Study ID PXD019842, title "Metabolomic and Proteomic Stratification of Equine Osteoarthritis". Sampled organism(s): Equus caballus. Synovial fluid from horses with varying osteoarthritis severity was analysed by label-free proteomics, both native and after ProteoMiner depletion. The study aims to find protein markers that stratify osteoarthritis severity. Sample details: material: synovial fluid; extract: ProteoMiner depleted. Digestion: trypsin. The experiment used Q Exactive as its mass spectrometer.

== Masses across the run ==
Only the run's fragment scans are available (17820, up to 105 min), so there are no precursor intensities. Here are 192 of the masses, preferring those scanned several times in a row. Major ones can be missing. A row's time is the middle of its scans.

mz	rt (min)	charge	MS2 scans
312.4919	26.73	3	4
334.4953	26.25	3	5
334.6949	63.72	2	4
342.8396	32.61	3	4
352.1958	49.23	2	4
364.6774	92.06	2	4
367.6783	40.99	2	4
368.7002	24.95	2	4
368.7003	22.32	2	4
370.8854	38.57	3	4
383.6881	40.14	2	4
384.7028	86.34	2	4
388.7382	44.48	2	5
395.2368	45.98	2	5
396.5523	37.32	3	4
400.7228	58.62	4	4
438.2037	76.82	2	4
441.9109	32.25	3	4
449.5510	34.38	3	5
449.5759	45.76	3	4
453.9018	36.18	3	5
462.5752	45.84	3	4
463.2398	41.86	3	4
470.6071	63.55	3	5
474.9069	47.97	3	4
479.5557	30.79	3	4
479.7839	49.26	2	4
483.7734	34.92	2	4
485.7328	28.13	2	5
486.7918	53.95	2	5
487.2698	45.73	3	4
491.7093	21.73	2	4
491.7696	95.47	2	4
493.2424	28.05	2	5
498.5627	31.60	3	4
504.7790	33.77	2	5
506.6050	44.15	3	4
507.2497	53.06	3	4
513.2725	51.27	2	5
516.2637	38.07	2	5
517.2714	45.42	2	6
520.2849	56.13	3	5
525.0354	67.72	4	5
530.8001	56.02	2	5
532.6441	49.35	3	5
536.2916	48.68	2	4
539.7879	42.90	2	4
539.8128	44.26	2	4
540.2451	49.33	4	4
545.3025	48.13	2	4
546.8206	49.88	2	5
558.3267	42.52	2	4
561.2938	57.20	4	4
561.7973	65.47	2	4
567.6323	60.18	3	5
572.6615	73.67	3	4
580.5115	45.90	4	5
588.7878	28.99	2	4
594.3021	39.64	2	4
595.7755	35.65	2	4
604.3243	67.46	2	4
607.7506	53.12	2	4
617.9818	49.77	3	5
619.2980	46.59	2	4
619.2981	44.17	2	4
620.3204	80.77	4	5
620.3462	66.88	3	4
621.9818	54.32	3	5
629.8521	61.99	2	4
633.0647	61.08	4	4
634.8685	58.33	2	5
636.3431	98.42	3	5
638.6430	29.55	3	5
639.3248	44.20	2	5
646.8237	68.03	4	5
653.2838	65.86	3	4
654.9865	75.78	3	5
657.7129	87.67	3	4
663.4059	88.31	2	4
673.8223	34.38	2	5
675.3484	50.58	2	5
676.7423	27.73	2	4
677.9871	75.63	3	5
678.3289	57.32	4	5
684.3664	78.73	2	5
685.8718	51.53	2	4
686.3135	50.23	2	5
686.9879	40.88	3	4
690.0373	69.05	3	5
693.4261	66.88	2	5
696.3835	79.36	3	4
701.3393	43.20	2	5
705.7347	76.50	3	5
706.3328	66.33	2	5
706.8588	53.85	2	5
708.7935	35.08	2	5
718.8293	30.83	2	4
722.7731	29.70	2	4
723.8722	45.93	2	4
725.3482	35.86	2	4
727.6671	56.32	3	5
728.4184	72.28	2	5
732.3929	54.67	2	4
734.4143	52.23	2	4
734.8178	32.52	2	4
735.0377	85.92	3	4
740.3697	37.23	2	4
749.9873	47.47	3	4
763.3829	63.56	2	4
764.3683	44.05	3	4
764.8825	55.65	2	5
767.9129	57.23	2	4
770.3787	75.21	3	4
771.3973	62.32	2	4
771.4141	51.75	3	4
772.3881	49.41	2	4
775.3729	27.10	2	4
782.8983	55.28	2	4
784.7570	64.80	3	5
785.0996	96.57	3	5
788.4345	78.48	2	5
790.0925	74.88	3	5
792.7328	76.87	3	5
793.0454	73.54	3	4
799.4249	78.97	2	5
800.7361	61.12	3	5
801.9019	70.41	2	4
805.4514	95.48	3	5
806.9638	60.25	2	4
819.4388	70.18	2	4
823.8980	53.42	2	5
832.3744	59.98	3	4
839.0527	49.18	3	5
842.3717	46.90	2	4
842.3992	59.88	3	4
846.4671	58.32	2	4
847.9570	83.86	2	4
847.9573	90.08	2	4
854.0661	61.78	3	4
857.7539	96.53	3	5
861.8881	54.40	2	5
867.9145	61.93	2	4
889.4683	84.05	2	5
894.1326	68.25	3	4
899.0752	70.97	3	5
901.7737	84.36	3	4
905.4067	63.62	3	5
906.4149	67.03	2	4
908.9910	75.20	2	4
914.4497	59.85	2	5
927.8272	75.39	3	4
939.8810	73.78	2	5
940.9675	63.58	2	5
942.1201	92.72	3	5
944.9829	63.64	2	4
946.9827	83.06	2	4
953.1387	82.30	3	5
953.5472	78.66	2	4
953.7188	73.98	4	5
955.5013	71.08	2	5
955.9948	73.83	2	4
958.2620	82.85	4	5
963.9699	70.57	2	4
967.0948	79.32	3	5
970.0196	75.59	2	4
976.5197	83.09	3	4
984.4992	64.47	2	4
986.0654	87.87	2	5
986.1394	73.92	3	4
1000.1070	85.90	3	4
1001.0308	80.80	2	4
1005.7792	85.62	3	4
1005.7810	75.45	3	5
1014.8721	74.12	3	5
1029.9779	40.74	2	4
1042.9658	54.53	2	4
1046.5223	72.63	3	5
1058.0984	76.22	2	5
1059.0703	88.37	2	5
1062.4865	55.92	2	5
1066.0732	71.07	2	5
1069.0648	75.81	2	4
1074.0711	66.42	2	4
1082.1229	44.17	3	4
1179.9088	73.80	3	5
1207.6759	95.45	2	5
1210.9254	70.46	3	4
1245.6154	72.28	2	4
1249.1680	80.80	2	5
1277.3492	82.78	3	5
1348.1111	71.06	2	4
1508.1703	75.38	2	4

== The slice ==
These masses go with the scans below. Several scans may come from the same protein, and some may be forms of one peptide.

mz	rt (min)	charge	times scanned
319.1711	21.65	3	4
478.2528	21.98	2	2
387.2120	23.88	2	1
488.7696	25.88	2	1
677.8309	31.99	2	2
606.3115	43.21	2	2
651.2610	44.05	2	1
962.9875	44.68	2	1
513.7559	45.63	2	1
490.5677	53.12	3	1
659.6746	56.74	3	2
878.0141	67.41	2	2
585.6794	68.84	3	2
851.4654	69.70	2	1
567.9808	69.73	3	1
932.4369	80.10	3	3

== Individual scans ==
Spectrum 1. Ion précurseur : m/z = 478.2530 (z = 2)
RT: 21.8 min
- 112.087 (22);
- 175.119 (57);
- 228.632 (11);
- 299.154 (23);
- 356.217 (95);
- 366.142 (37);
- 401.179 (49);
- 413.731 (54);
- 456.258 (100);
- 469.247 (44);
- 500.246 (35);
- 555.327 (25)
Fragment annotation:
| m/z | ion |
|---|---|
| 456.26 | y(4)+ |
| 356.22 | y(6)++ |
| 175.12 | y(1)+ |
| 413.73 | y(7)++ |
| 401.18 | b(3)+ |
| 469.25 | precursor-H2O++ |
| 500.25 | b(4)+ |
| 555.33 | y(5)+ |
| 299.15 | b(5)++ |
| 112.09 | Imm-R-NH3 |
| 228.63 | y(4)++ |
Candidate: EDRVPPSR
Probability: 99%
From: Fibronectin (FN1, Q28377)

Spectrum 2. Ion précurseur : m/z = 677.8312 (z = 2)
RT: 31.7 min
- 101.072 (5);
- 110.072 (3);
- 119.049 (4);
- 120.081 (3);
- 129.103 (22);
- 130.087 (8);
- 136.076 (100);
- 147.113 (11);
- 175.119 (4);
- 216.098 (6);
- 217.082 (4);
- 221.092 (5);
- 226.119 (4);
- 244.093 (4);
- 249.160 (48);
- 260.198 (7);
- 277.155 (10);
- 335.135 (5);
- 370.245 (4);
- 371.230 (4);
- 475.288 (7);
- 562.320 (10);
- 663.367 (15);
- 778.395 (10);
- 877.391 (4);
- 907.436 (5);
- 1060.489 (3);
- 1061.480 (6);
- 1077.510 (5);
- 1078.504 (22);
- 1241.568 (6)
Fragment annotation:
| m/z | ion |
|---|---|
| 136.08 | Imm-Y |
| 249.16 | a(2)+ |
| 129.10 | y(1)-H2O+ |
| 1078.50 | y(10)+ |
| 663.37 | y(6)+ |
| 147.11 | y(1)+ |
| 277.16 | b(2)+ |
| 778.40 | y(7)+ |
| 562.32 | y(5)+ |
| 130.09 | y(1)-NH3+ |
| 475.29 | y(4)+ |
| 260.20 | y(2)+ |
| 1241.57 | y(11)+ |
| 1061.48 | y(10)-NH3+ |
| 216.10 | SQ internal |
| 335.14 | YGN internal |
| 907.44 | y(8)+ |
| 221.09 | YG internal |
| 101.07 | Imm-Q |
| 217.08 | DT internal |
| 371.23 | y(3)-NH3+ |
| 370.25 | y(3)-H2O+ |
| 244.09 | NQ[Deamidated] internal |
| 1060.49 | y(10)-H2O+ |
Candidate: IYGNQ[Deamidated]DTSSQLK
Probability: 95%
From: Inter-alpha-trypsin inhibitor heavy chain 2 (ITIH2, F7DAF6)

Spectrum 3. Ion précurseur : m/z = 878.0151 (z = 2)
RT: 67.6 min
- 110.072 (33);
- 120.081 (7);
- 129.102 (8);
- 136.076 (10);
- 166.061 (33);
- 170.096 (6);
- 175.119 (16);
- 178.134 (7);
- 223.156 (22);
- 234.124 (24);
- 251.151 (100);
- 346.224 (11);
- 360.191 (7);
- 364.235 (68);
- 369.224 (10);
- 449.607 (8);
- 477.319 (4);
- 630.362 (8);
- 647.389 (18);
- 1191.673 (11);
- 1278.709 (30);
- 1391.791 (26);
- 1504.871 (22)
Fragment annotation:
| m/z | ion |
|---|---|
| 251.15 | b(2)+ |
| 364.24 | b(3)+ |
| 110.07 | Imm-H |
| 1278.71 | y(11)+ |
| 1391.79 | y(12)+ |
| 1504.87 | y(13)+ |
| 223.16 | a(2)+ |
| 647.39 | y(5)+ |
| 175.12 | y(1)+ |
| 1191.67 | y(10)+ |
| 346.22 | b(3)-H2O+ |
| 136.08 | Imm-Y |
| 630.36 | y(5)-NH3+ |
| 360.19 | PYV internal |
| 477.32 | b(4)+ |
Candidate: IHLISTQTTIPYVLR
Probability: 90%
From: Fibrinogen gamma chain (FGG, F6W2Y1)

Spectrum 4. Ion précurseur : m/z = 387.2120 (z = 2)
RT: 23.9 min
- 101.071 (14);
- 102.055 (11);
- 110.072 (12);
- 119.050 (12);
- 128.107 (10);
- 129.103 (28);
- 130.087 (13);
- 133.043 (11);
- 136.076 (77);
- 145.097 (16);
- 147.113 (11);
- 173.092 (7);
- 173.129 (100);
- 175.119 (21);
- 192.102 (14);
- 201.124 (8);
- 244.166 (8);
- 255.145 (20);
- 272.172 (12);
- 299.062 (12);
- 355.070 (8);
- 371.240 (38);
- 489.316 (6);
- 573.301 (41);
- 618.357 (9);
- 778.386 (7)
Fragment annotation:
| m/z | ion |
|---|---|
| 173.13 | a(2)+ |
| 573.30 | y(5)+ |
| 371.24 | y(3)+ |
| 175.12 | y(1)+ |
| 255.15 | y(2)-NH3+ |
| 272.17 | y(2)+ |
| 201.12 | b(2)+ |
Candidate: TVSDVPR
Probability: 98%
From: Fibronectin (FN1, Q28377)

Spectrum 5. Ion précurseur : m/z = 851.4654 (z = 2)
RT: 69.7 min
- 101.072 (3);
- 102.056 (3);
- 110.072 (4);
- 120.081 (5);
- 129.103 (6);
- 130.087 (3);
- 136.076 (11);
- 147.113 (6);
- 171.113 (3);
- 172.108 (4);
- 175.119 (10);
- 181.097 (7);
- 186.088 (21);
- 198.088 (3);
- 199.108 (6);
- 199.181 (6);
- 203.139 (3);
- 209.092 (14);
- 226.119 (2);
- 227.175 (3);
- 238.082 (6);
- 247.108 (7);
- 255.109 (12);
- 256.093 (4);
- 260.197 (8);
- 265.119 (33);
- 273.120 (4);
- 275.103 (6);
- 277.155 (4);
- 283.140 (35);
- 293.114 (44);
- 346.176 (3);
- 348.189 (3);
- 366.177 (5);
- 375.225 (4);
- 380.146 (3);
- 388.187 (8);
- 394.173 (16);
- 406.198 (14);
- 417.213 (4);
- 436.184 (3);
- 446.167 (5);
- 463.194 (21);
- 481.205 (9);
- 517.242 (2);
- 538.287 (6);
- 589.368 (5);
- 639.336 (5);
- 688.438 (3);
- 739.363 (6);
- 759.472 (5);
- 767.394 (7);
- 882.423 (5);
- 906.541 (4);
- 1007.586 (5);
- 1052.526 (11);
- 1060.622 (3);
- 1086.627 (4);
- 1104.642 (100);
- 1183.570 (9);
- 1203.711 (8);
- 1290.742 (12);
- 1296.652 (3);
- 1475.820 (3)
Fragment annotation:
| m/z | ion |
|---|---|
| 1104.64 | y(10)+ |
| 283.14 | PGQ internal |
| 394.17 | b(4)-H2O+ |
| 209.09 | b(2)-H2O+ |
| 255.11 | GQS-H2O internal |
| 1290.74 | y(12)+ |
| 175.12 | y(1)+ |
| 481.21 | b(5)-H2O+ |
| 1203.71 | y(11)+ |
| 199.11 | a(2)+ |
| 1007.59 | y(9)+ |
| 759.47 | y(7)+ |
| 120.08 | Imm-F |
| 589.37 | y(5)+ |
| 273.12 | GQS internal |
| 417.21 | PTFA internal |
| 906.54 | y(8)+ |
| 1086.63 | y(10)-H2O+ |
| 101.07 | Imm-Q |
| 102.06 | a(1)+ |
| 688.44 | y(6)+ |
| 346.18 | PTF internal |
| 1475.82 | y(14)+ |
Candidate: EPGQSVPTFAVTSLLR
Probability: 99%
From: Ig-like domain-containing protein (H9GZV1)
Looks chimeric with: EYLIMGLDGATYDLK/2 at m/z 851.43, with y(1)+ 147.11, y(2)+ 260.20, b(2)+ 293.11, y(3)+ 375.23, b(3)+ 406.20, y(4)+ 538.29, y(5)+ 639.34, y(7)+ 767.39, y(8)+ 882.42, y(10)+ 1052.53, y(11)+ 1183.57, y(12)+ 1296.65

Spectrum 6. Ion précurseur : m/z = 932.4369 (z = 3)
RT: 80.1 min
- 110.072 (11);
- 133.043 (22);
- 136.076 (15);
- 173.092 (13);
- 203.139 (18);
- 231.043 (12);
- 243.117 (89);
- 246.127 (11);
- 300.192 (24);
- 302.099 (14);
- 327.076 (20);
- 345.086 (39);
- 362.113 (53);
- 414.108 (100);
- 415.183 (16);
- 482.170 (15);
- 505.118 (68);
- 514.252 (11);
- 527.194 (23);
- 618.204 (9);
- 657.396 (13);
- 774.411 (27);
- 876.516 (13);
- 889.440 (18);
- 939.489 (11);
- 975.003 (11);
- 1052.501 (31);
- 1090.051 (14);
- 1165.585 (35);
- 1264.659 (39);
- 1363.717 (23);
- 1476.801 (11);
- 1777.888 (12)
Fragment annotation:
| m/z | ion |
|---|---|
| 505.12 | b(4)+ |
| 362.11 | SNC[Carbamidomethyl] internal |
| 345.09 | b(3)+ |
| 1264.66 | y(10)+ |
| 1165.59 | y(9)+ |
| 1052.50 | y(8)+ |
| 774.41 | y(6)+ |
| 1363.72 | y(11)+ |
| 133.04 | Imm-C(cam) |
| 327.08 | b(3)-H2O+ |
| 889.44 | y(7)+ |
| 415.18 | DGEL internal |
| 136.08 | Imm-Y |
| 302.10 | DGE internal |
| 173.09 | TA internal |
| 1777.89 | y(15)+ |
| 231.04 | b(2)+ |
| 1476.80 | y(12)+ |
| 618.20 | b(5)+ |
Candidate: C[Pyro-carbamidomethyl]SNC[Carbamidomethyl]LETAVDGELVVLYDVNREEK
Probability: 75%
From: Inter-alpha-trypsin inhibitor heavy chain 2 (ITIH2, F7DAF6), if the peptide is right

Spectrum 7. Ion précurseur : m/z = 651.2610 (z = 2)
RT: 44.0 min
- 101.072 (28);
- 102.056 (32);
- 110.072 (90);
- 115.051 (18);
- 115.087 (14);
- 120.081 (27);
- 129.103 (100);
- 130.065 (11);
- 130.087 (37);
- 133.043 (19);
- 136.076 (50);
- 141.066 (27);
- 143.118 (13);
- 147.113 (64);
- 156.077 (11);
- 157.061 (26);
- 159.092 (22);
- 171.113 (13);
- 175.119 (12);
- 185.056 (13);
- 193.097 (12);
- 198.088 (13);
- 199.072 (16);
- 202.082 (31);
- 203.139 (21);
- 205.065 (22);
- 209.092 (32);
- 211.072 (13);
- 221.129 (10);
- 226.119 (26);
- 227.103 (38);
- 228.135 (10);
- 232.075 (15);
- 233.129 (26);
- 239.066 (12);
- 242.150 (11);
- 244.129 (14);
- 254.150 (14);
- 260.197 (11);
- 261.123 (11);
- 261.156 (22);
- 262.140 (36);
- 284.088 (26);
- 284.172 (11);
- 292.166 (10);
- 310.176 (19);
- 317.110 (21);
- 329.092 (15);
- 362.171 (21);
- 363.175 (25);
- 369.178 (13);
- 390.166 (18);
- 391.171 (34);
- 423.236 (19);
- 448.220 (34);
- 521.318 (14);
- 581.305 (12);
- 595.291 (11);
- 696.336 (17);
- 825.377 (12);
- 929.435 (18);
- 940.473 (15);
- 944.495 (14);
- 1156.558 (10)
Fragment annotation:
| m/z | ion |
|---|---|
| 129.10 | y(1)-H2O+ |
| 147.11 | y(1)+ |
| 130.09 | y(1)-NH3+ |
| 262.14 | y(2)+ |
| 448.22 | y(3)+ |
| 102.06 | Imm-E |
| 202.08 | b(2)+ |
| 120.08 | Imm-F |
| 159.09 | Imm-W |
| 317.11 | b(3)+ |
| 133.04 | Imm-C(cam) |
| 696.34 | y(5)+ |
| 244.13 | y(2)-H2O+ |
| 185.06 | b(2)-NH3+ |
| 825.38 | y(6)+ |
| 595.29 | y(4)+ |
Candidate: SNDC[Carbamidomethyl]ETFWDK
Probability: 99%
From: C-type mannose receptor 2 (MRC2, F6SEM5)

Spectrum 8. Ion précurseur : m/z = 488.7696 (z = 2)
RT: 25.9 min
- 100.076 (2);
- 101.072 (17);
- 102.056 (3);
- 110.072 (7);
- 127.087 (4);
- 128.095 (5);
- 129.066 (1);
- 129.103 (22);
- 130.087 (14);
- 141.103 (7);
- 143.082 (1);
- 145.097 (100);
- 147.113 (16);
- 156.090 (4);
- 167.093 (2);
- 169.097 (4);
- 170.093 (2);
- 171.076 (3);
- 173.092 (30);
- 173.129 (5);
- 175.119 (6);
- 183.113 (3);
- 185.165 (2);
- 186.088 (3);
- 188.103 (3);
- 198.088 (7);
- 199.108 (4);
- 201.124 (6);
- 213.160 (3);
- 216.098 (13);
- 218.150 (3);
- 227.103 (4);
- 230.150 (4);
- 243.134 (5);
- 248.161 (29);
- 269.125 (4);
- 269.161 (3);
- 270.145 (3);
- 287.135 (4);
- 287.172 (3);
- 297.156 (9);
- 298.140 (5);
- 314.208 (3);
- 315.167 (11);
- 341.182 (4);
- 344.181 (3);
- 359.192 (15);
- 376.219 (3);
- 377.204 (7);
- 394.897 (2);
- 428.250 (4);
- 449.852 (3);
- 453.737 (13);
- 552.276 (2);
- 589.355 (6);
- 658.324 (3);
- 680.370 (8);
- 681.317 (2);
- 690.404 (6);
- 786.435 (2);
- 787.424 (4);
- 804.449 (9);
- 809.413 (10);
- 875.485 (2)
Fragment annotation:
| m/z | ion |
|---|---|
| 145.10 | a(2)+ |
| 173.09 | b(2)+ |
| 248.16 | y(2)+ |
| 129.10 | y(1)-H2O+ |
| 147.11 | y(1)+ |
| 359.19 | y(3)-H2O+ |
| 130.09 | y(1)-NH3+ |
| 216.10 | NT internal |
| 315.17 | NTV internal |
| 297.16 | NTV-H2O internal |
| 804.45 | y(7)+ |
| 198.09 | NT-H2O internal |
| 377.20 | y(3)+ |
| 690.40 | y(6)+ |
| 201.12 | TV internal |
| 589.36 | y(5)+ |
| 173.13 | TV-CO internal |
| 243.13 | IQ[Deamidated] internal |
| 230.15 | y(2)-H2O+ |
| 287.14 | b(3)+ |
| 787.42 | y(7)-NH3+ |
| 269.13 | b(3)-H2O+ |
| 428.25 | NTVI internal |
| 188.10 | NT-CO internal |
| 186.09 | AN internal |
| 314.21 | TVI internal |
| 213.16 | VI internal |
| 183.11 | TV-H2O internal |
| 344.18 | IQ[Deamidated]T internal |
| 875.49 | y(8)+ |
| 185.17 | VI-CO internal |
| 786.44 | y(7)-H2O+ |
Candidate: TANTVIQ[Deamidated]TK
Probability: 98%
From: Inter-alpha-trypsin inhibitor heavy chain 2 (ITIH2, F7DAF6)

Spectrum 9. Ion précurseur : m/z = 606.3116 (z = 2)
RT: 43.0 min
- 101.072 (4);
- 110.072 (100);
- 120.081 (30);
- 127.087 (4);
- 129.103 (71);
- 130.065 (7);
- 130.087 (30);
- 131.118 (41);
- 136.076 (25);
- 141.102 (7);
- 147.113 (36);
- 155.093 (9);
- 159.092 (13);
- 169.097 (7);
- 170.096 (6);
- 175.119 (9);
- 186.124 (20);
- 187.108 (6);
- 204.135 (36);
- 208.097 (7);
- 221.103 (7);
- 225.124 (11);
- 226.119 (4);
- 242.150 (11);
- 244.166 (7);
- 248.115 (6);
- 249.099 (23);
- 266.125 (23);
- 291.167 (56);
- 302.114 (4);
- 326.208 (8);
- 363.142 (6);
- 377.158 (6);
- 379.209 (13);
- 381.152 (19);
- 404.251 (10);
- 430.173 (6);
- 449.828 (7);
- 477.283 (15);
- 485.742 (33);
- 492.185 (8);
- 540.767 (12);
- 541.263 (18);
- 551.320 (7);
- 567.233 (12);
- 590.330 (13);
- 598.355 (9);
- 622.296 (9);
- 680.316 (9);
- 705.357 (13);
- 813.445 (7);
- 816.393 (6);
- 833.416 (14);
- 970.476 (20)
Fragment annotation:
| m/z | ion |
|---|---|
| 110.07 | Imm-H |
| 129.10 | y(1)-H2O+ |
| 291.17 | y(3)+ |
| 147.11 | y(1)+ |
| 204.14 | y(2)+ |
| 485.74 | y(8)++ |
| 130.09 | y(1)-NH3+ |
| 266.13 | QH internal |
| 970.48 | y(8)+ |
| 186.12 | y(2)-H2O+ |
| 381.15 | HQD internal |
| 541.26 | y(9)-NH3++ |
| 833.42 | y(7)+ |
| 159.09 | Imm-W |
| 705.36 | y(6)+ |
| 379.21 | b(3)+ |
| 590.33 | y(5)+ |
| 567.23 | HQDW internal |
| 540.77 | y(9)-H2O++ |
| 242.15 | b(2)+ |
| 225.12 | b(2)-NH3+ |
| 404.25 | y(4)+ |
| 622.30 | b(5)+ |
| 816.39 | y(7)-NH3+ |
| 187.11 | y(2)-NH3+ |
| 430.17 | QDW internal |
| 302.11 | DW internal |
| 101.07 | Imm-Q |
Candidate: IQHQDWLSGK
Probability: 99%
From: Immunoglobulin heavy constant mu (IGHM, H9GZQ9)

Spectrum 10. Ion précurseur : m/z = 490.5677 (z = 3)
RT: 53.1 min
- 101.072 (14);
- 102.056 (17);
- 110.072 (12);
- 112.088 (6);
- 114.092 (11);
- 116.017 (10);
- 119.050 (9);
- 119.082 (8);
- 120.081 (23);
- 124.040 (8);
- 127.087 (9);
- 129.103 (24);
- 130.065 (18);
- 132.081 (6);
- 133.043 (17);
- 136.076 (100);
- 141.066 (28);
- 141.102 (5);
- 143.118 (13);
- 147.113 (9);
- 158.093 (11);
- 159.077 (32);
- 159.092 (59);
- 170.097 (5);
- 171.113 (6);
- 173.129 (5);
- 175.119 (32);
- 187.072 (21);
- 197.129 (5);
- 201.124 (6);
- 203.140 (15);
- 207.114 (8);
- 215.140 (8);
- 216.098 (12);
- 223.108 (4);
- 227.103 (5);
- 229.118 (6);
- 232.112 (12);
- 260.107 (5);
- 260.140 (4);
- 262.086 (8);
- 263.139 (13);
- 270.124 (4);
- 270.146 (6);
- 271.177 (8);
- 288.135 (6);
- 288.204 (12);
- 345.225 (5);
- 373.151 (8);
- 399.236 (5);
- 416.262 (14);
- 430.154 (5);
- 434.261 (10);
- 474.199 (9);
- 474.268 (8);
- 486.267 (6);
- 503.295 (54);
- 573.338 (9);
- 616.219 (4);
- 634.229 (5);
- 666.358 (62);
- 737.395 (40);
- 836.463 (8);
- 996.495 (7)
Fragment annotation:
| m/z | ion |
|---|---|
| 136.08 | Imm-Y |
| 666.36 | y(5)+ |
| 159.09 | Imm-W |
| 503.30 | y(4)+ |
| 737.40 | y(6)+ |
| 159.08 | a(2)+ |
| 175.12 | y(1)+ |
| 187.07 | b(2)+ |
| 133.04 | Imm-C(cam) |
| 102.06 | Imm-E |
| 101.07 | Imm-Q |
| 416.26 | y(3)+ |
| 143.12 | VA-CO internal |
| 232.11 | C[Carbamidomethyl]V-CO internal |
| 288.20 | y(2)+ |
| 216.10 | SQ internal |
| 158.09 | y(1)-NH3+ |
| 474.20 | b(4)+ |
| 271.18 | y(2)-NH3+ |
| 373.15 | b(3)+ |
| 836.46 | y(7)+ |
| 262.09 | TC[Carbamidomethyl] internal |
| 996.50 | y(8)+ |
| 112.09 | Imm-R-NH3 |
| 171.11 | VA internal |
| 288.14 | WT internal |
| 486.27 | y(4)-NH3+ |
| 399.24 | y(3)-NH3+ |
| 260.11 | C[Carbamidomethyl]V internal |
| 634.23 | b(5)+ |
| 270.12 | WT-H2O internal |
| 616.22 | b(5)-H2O+ |
| 260.14 | WT-CO internal |
Candidate: GEWTC[Carbamidomethyl]VAYSQLR
Probability: 99%
From: Fibronectin (FN1, Q28377)

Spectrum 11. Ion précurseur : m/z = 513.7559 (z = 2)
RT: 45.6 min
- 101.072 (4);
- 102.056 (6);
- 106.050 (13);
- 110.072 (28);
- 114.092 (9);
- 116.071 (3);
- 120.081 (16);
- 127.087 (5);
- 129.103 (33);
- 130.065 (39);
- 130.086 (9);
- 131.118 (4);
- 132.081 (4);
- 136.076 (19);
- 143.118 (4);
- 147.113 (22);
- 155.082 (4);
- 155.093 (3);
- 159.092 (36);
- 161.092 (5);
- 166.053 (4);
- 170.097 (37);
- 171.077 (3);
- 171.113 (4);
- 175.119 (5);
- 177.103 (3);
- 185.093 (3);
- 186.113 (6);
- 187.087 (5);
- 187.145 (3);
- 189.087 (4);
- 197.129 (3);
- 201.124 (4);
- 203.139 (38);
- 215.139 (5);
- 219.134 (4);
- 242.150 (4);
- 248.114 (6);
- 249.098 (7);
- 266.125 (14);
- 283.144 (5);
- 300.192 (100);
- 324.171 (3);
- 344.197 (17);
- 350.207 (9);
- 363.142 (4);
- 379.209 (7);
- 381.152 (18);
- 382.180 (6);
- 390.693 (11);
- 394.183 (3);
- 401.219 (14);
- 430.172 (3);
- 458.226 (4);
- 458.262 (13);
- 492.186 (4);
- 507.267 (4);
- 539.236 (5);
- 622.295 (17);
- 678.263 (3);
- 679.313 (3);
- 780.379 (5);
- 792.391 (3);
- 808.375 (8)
Against scan 9, this peptide measures about 185.11 Da lighter. The peaks in common include that scan's b(2)+, b(3)+ and b(5)+. Moved by the same mass: that scan's y(3)+ to 106.05 (y(1)+ here), y(4)+ to 219.13 (y(2)+ here).
Fragment annotation:
| m/z | ion |
|---|---|
| 159.09 | Imm-W |
| 110.07 | Imm-H |
| 622.30 | b(5)+ |
| 106.05 | y(1)+ |
| 808.38 | b(6)+ |
| 379.21 | b(3)+ |
| 780.38 | a(6)+ |
| 201.12 | y(2)-H2O+ |
| 219.13 | y(2)+ |
| 242.15 | b(2)+ |
| 507.27 | b(4)+ |
| 101.07 | Imm-Q |
Candidate: IQHQDWLS
Probability: 80%
From: Immunoglobulin heavy constant mu (IGHM, H9GZQ9), if the peptide is right

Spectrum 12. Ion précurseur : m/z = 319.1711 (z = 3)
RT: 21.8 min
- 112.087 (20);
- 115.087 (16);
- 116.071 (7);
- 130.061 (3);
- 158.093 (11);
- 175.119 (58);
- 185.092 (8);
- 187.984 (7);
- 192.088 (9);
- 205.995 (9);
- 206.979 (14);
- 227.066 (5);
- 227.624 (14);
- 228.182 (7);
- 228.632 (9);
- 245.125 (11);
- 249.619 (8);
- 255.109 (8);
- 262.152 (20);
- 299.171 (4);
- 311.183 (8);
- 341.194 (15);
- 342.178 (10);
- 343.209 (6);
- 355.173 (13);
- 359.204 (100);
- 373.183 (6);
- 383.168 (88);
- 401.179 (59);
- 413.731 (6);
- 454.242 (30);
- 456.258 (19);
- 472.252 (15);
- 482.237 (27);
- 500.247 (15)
Same neutral mass as scan 1, in a different charge state and at about the same time. The peaks in common include that scan's b(3)+, b(4)+, y(1)+, y(4)+, y(4)++ and y(7)++.
Fragment annotation:
| m/z | ion |
|---|---|
| 359.20 | y(3)+ |
| 383.17 | b(3)-H2O+ |
| 401.18 | b(3)+ |
| 175.12 | y(1)+ |
| 482.24 | b(4)-H2O+ |
| 112.09 | Imm-R-NH3 |
| 262.15 | y(2)+ |
| 456.26 | y(4)+ |
| 341.19 | y(3)-H2O+ |
| 472.25 | a(4)+ |
| 500.25 | b(4)+ |
| 245.13 | y(2)-NH3+ |
| 158.09 | y(1)-NH3+ |
| 342.18 | y(3)-NH3+ |
| 228.63 | y(4)++ |
| 192.09 | b(3)-H2O++ |
| 185.09 | PS internal |
| 413.73 | y(7)++ |
| 373.18 | a(3)+ |
| 227.07 | b(2)-H2O+ |
Candidate: EDRVPPSR
Probability: 99%
From: Fibronectin (FN1, Q28377)

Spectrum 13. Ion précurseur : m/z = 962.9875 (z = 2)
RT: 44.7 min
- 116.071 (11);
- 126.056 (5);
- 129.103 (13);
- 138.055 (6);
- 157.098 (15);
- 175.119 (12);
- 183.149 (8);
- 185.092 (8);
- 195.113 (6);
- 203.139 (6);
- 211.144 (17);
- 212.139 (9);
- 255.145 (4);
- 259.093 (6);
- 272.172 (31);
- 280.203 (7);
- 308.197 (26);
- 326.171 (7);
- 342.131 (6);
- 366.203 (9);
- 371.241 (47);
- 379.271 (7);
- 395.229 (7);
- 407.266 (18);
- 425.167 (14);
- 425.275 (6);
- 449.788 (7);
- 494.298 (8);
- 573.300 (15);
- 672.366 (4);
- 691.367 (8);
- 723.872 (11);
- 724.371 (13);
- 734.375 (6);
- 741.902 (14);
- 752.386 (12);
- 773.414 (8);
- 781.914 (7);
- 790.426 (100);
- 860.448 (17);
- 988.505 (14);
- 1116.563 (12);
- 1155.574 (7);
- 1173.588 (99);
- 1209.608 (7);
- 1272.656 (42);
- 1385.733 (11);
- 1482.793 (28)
Compared with scan 4, the neutral mass is about 1151.55 Da heavier. Shared peaks include that scan's y(1)+, y(2)+, y(3)+ and y(5)+.
Fragment annotation:
| m/z | ion |
|---|---|
| 790.43 | y(15)++ |
| 1173.59 | y(11)+ |
| 371.24 | y(3)+ |
| 1272.66 | y(12)+ |
| 272.17 | y(2)+ |
| 1482.79 | y(14)+ |
| 308.20 | PPL internal |
| 407.27 | PPLV internal |
| 211.14 | PL internal |
| 860.45 | y(8)+ |
| 157.10 | VG internal |
| 573.30 | y(5)+ |
| 425.17 | b(4)-H2O+ |
| 741.90 | y(14)++ |
| 988.51 | y(9)+ |
| 129.10 | VG-CO internal |
| 175.12 | y(1)+ |
| 752.39 | b(7)+ |
| 1116.56 | y(10)+ |
| 1385.73 | y(13)+ |
| 183.15 | PL-CO internal |
| 185.09 | SP internal |
| 773.41 | y(7)+ |
| 395.23 | SPPL internal |
| 781.91 | y(15)-NH3++ |
| 1155.57 | y(11)-H2O+ |
| 734.38 | b(7)-H2O+ |
| 259.09 | b(2)+ |
| 195.11 | PP internal |
| 672.37 | y(6)+ |
| 255.15 | y(2)-NH3+ |
Candidate: EESPPLVGQQSTVSDVPR
Probability: 99%
From: Fibronectin (FN1, Q28377)

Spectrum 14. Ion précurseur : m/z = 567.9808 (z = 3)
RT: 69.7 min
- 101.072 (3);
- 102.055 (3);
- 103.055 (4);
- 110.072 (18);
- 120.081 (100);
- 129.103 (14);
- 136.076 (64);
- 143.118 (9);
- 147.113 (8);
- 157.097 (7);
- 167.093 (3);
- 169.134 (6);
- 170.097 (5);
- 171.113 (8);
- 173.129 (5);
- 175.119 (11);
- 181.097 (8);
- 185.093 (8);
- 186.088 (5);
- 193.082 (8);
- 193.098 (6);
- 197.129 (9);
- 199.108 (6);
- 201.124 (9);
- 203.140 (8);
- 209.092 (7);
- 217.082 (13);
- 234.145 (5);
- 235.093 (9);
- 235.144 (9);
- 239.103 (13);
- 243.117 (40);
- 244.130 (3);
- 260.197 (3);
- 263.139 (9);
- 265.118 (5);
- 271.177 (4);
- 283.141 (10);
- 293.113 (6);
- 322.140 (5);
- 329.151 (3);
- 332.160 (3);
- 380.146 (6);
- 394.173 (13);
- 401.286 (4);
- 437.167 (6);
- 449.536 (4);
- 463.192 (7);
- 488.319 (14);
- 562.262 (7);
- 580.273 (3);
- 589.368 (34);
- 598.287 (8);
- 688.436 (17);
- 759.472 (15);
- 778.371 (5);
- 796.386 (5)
Same neutral mass as scan 5, at another charge and at about the same time. Shared peaks include that scan's y(1)+, y(5)+, y(6)+ and y(7)+.
Fragment annotation:
| m/z | ion |
|---|---|
| 120.08 | Imm-F |
| 589.37 | y(5)+ |
| 688.44 | y(6)+ |
| 759.47 | y(7)+ |
| 488.32 | y(4)+ |
| 394.17 | b(4)-H2O+ |
| 175.12 | y(1)+ |
| 283.14 | PGQ internal |
| 598.29 | b(6)+ |
| 209.09 | b(2)-H2O+ |
| 199.11 | a(2)+ |
| 778.37 | b(8)-H2O+ |
| 796.39 | b(8)+ |
| 271.18 | y(2)-NH3+ |
| 401.29 | y(3)+ |
| 580.27 | b(6)-H2O+ |
| 101.07 | Imm-Q |
| 102.06 | a(1)+ |
Candidate: EPGQSVPTFAVTSLLR
Probability: 99%
From: Ig-like domain-containing protein (H9GZV1)

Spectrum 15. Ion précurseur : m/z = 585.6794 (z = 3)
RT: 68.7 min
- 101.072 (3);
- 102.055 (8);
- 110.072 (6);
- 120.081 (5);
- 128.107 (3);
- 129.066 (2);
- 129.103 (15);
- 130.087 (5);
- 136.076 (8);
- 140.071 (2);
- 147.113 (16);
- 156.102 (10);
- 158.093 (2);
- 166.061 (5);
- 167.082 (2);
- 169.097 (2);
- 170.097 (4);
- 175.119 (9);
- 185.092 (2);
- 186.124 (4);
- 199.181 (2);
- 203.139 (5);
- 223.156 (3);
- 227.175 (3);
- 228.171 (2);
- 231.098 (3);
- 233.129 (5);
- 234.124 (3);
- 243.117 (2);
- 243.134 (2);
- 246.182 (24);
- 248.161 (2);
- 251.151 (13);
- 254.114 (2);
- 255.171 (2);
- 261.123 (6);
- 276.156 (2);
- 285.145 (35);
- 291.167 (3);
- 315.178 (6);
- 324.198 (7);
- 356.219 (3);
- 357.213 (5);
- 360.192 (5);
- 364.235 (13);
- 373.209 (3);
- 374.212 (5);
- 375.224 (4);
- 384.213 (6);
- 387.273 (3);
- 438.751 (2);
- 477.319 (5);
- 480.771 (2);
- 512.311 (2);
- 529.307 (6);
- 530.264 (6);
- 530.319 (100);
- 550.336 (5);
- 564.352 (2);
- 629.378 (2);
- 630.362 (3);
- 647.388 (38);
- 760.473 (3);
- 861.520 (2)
Same neutral mass as scan 3, at another charge. The peaks in common include scan 3's b(2)+, b(3)+, b(4)+, y(1)+ and y(5)+.
Fragment annotation:
| m/z | ion |
|---|---|
| 647.39 | y(5)+ |
| 251.15 | b(2)+ |
| 364.24 | b(3)+ |
| 175.12 | y(1)+ |
| 136.08 | Imm-Y |
| 324.20 | y(5)++ |
| 110.07 | Imm-H |
| 477.32 | b(4)+ |
| 360.19 | PYV internal |
| 550.34 | y(4)+ |
| 387.27 | y(3)+ |
| 760.47 | y(6)+ |
| 630.36 | y(5)-NH3+ |
| 223.16 | a(2)+ |
| 101.07 | Imm-Q |
| 861.52 | y(7)+ |
| 564.35 | b(5)+ |
| 158.09 | y(1)-NH3+ |
| 438.75 | b(8)-H2O++ |
Candidate: IHLISTQTTIPYVLR
Probability: 99%
From: Fibrinogen gamma chain (FGG, F6W2Y1)

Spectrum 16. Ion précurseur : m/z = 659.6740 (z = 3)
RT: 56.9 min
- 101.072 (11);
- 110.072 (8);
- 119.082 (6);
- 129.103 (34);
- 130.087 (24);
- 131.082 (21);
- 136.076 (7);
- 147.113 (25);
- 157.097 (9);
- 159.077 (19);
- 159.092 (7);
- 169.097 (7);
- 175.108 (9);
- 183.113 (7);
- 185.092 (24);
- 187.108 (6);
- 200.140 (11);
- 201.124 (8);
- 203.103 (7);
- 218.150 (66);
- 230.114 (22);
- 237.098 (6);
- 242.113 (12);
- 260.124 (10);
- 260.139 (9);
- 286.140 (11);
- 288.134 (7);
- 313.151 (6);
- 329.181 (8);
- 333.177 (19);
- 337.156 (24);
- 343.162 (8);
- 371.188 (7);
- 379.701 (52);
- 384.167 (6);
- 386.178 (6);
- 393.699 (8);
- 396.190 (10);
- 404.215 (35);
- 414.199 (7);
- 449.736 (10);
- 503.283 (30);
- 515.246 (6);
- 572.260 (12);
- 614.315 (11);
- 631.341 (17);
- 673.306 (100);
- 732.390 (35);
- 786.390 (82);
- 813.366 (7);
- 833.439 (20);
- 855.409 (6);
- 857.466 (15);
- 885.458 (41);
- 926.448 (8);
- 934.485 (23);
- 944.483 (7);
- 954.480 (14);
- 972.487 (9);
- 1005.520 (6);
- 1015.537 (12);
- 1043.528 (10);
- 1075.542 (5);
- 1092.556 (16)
Fragment annotation:
| m/z | ion |
|---|---|
| 673.31 | b(5)+ |
| 786.39 | b(6)+ |
| 218.15 | y(2)+ |
| 885.46 | b(7)+ |
| 732.39 | y(7)+ |
| 404.22 | y(4)+ |
| 129.10 | y(1)-H2O+ |
| 503.28 | y(5)+ |
| 147.11 | y(1)+ |
| 130.09 | y(1)-NH3+ |
| 337.16 | b(5)++ |
| 185.09 | TT-H2O internal |
| 934.49 | y(9)+ |
| 230.11 | TQ internal |
| 131.08 | SA-CO internal |
| 833.44 | y(8)+ |
| 333.18 | y(3)+ |
| 159.08 | SA internal |
| 631.34 | y(6)+ |
| 1092.56 | y(11)+ |
| 857.47 | a(7)+ |
| 954.48 | b(8)-H2O+ |
| 242.11 | SAT-H2O internal |
| 1015.54 | a(9)+ |
| 572.26 | WRND internal |
| 200.14 | y(2)-H2O+ |
| 614.32 | y(6)-NH3+ |
| 286.14 | VAD internal |
| 101.07 | Imm-Q |
| 1043.53 | b(9)+ |
| 260.12 | SAT internal |
| 972.49 | b(8)+ |
| 260.14 | a(2)+ |
| 175.11 | TT-CO internal |
| 393.70 | b(6)++ |
| 343.16 | NDL internal |
| 329.18 | TQV internal |
| 201.12 | y(2)-NH3+ |
| 414.20 | QVAD internal |
| 203.10 | TT internal |
| 169.10 | VS-H2O internal |
| 159.09 | Imm-W |
| 288.13 | b(2)+ |
| 386.18 | RND internal |
| 187.11 | VS internal |
| 1005.52 | y(10)+ |
Candidate: TWRNDLVSATTTQVADAK
Probability: 99%
From: Inter-alpha-trypsin inhibitor heavy chain 2 (ITIH2, F7DAF6)

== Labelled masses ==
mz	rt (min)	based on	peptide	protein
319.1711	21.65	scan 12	EDRVPPSR	FN1
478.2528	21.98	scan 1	EDRVPPSR	FN1
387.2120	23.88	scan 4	TVSDVPR	FN1
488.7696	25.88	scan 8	TANTVIQ[Deamidated]TK	ITIH2
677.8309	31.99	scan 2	IYGNQ[Deamidated]DTSSQLK	ITIH2
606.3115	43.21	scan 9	IQHQDWLSGK	IGHM
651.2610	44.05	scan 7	SNDC[Carbamidomethyl]ETFWDK	MRC2
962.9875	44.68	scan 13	EESPPLVGQQSTVSDVPR	FN1
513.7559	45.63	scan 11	IQHQDWLS (uncertain)	IGHM, if the peptide is right
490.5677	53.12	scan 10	GEWTC[Carbamidomethyl]VAYSQLR	FN1
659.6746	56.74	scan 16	TWRNDLVSATTTQVADAK	ITIH2
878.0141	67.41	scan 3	IHLISTQTTIPYVLR	FGG
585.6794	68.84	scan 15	IHLISTQTTIPYVLR	FGG
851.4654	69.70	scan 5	EPGQSVPTFAVTSLLR	Ig-like domain-containing protein (H9GZV1)
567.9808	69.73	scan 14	EPGQSVPTFAVTSLLR	Ig-like domain-containing protein (H9GZV1)
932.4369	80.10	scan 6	C[Pyro-carbamidomethyl]SNC[Carbamidomethyl]LETAVDGELVVLYDVNREEK (uncertain)	ITIH2, if the peptide is right

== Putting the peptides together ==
- Scans 1, 4, 10, 12 and 13: 4 peptides of Fibronectin (FN1, Q28377). These scans cover residues 504-515, 1494-1501 and 1526-1543 of its 2477 residues.
- Scans 2, 8 and 16: 3 peptides of Inter-alpha-trypsin inhibitor heavy chain 2 (ITIH2, F7DAF6). These scans cover residues 85-93, 357-374 and 476-487 of its 946 residues. Scan 6 may belong here too.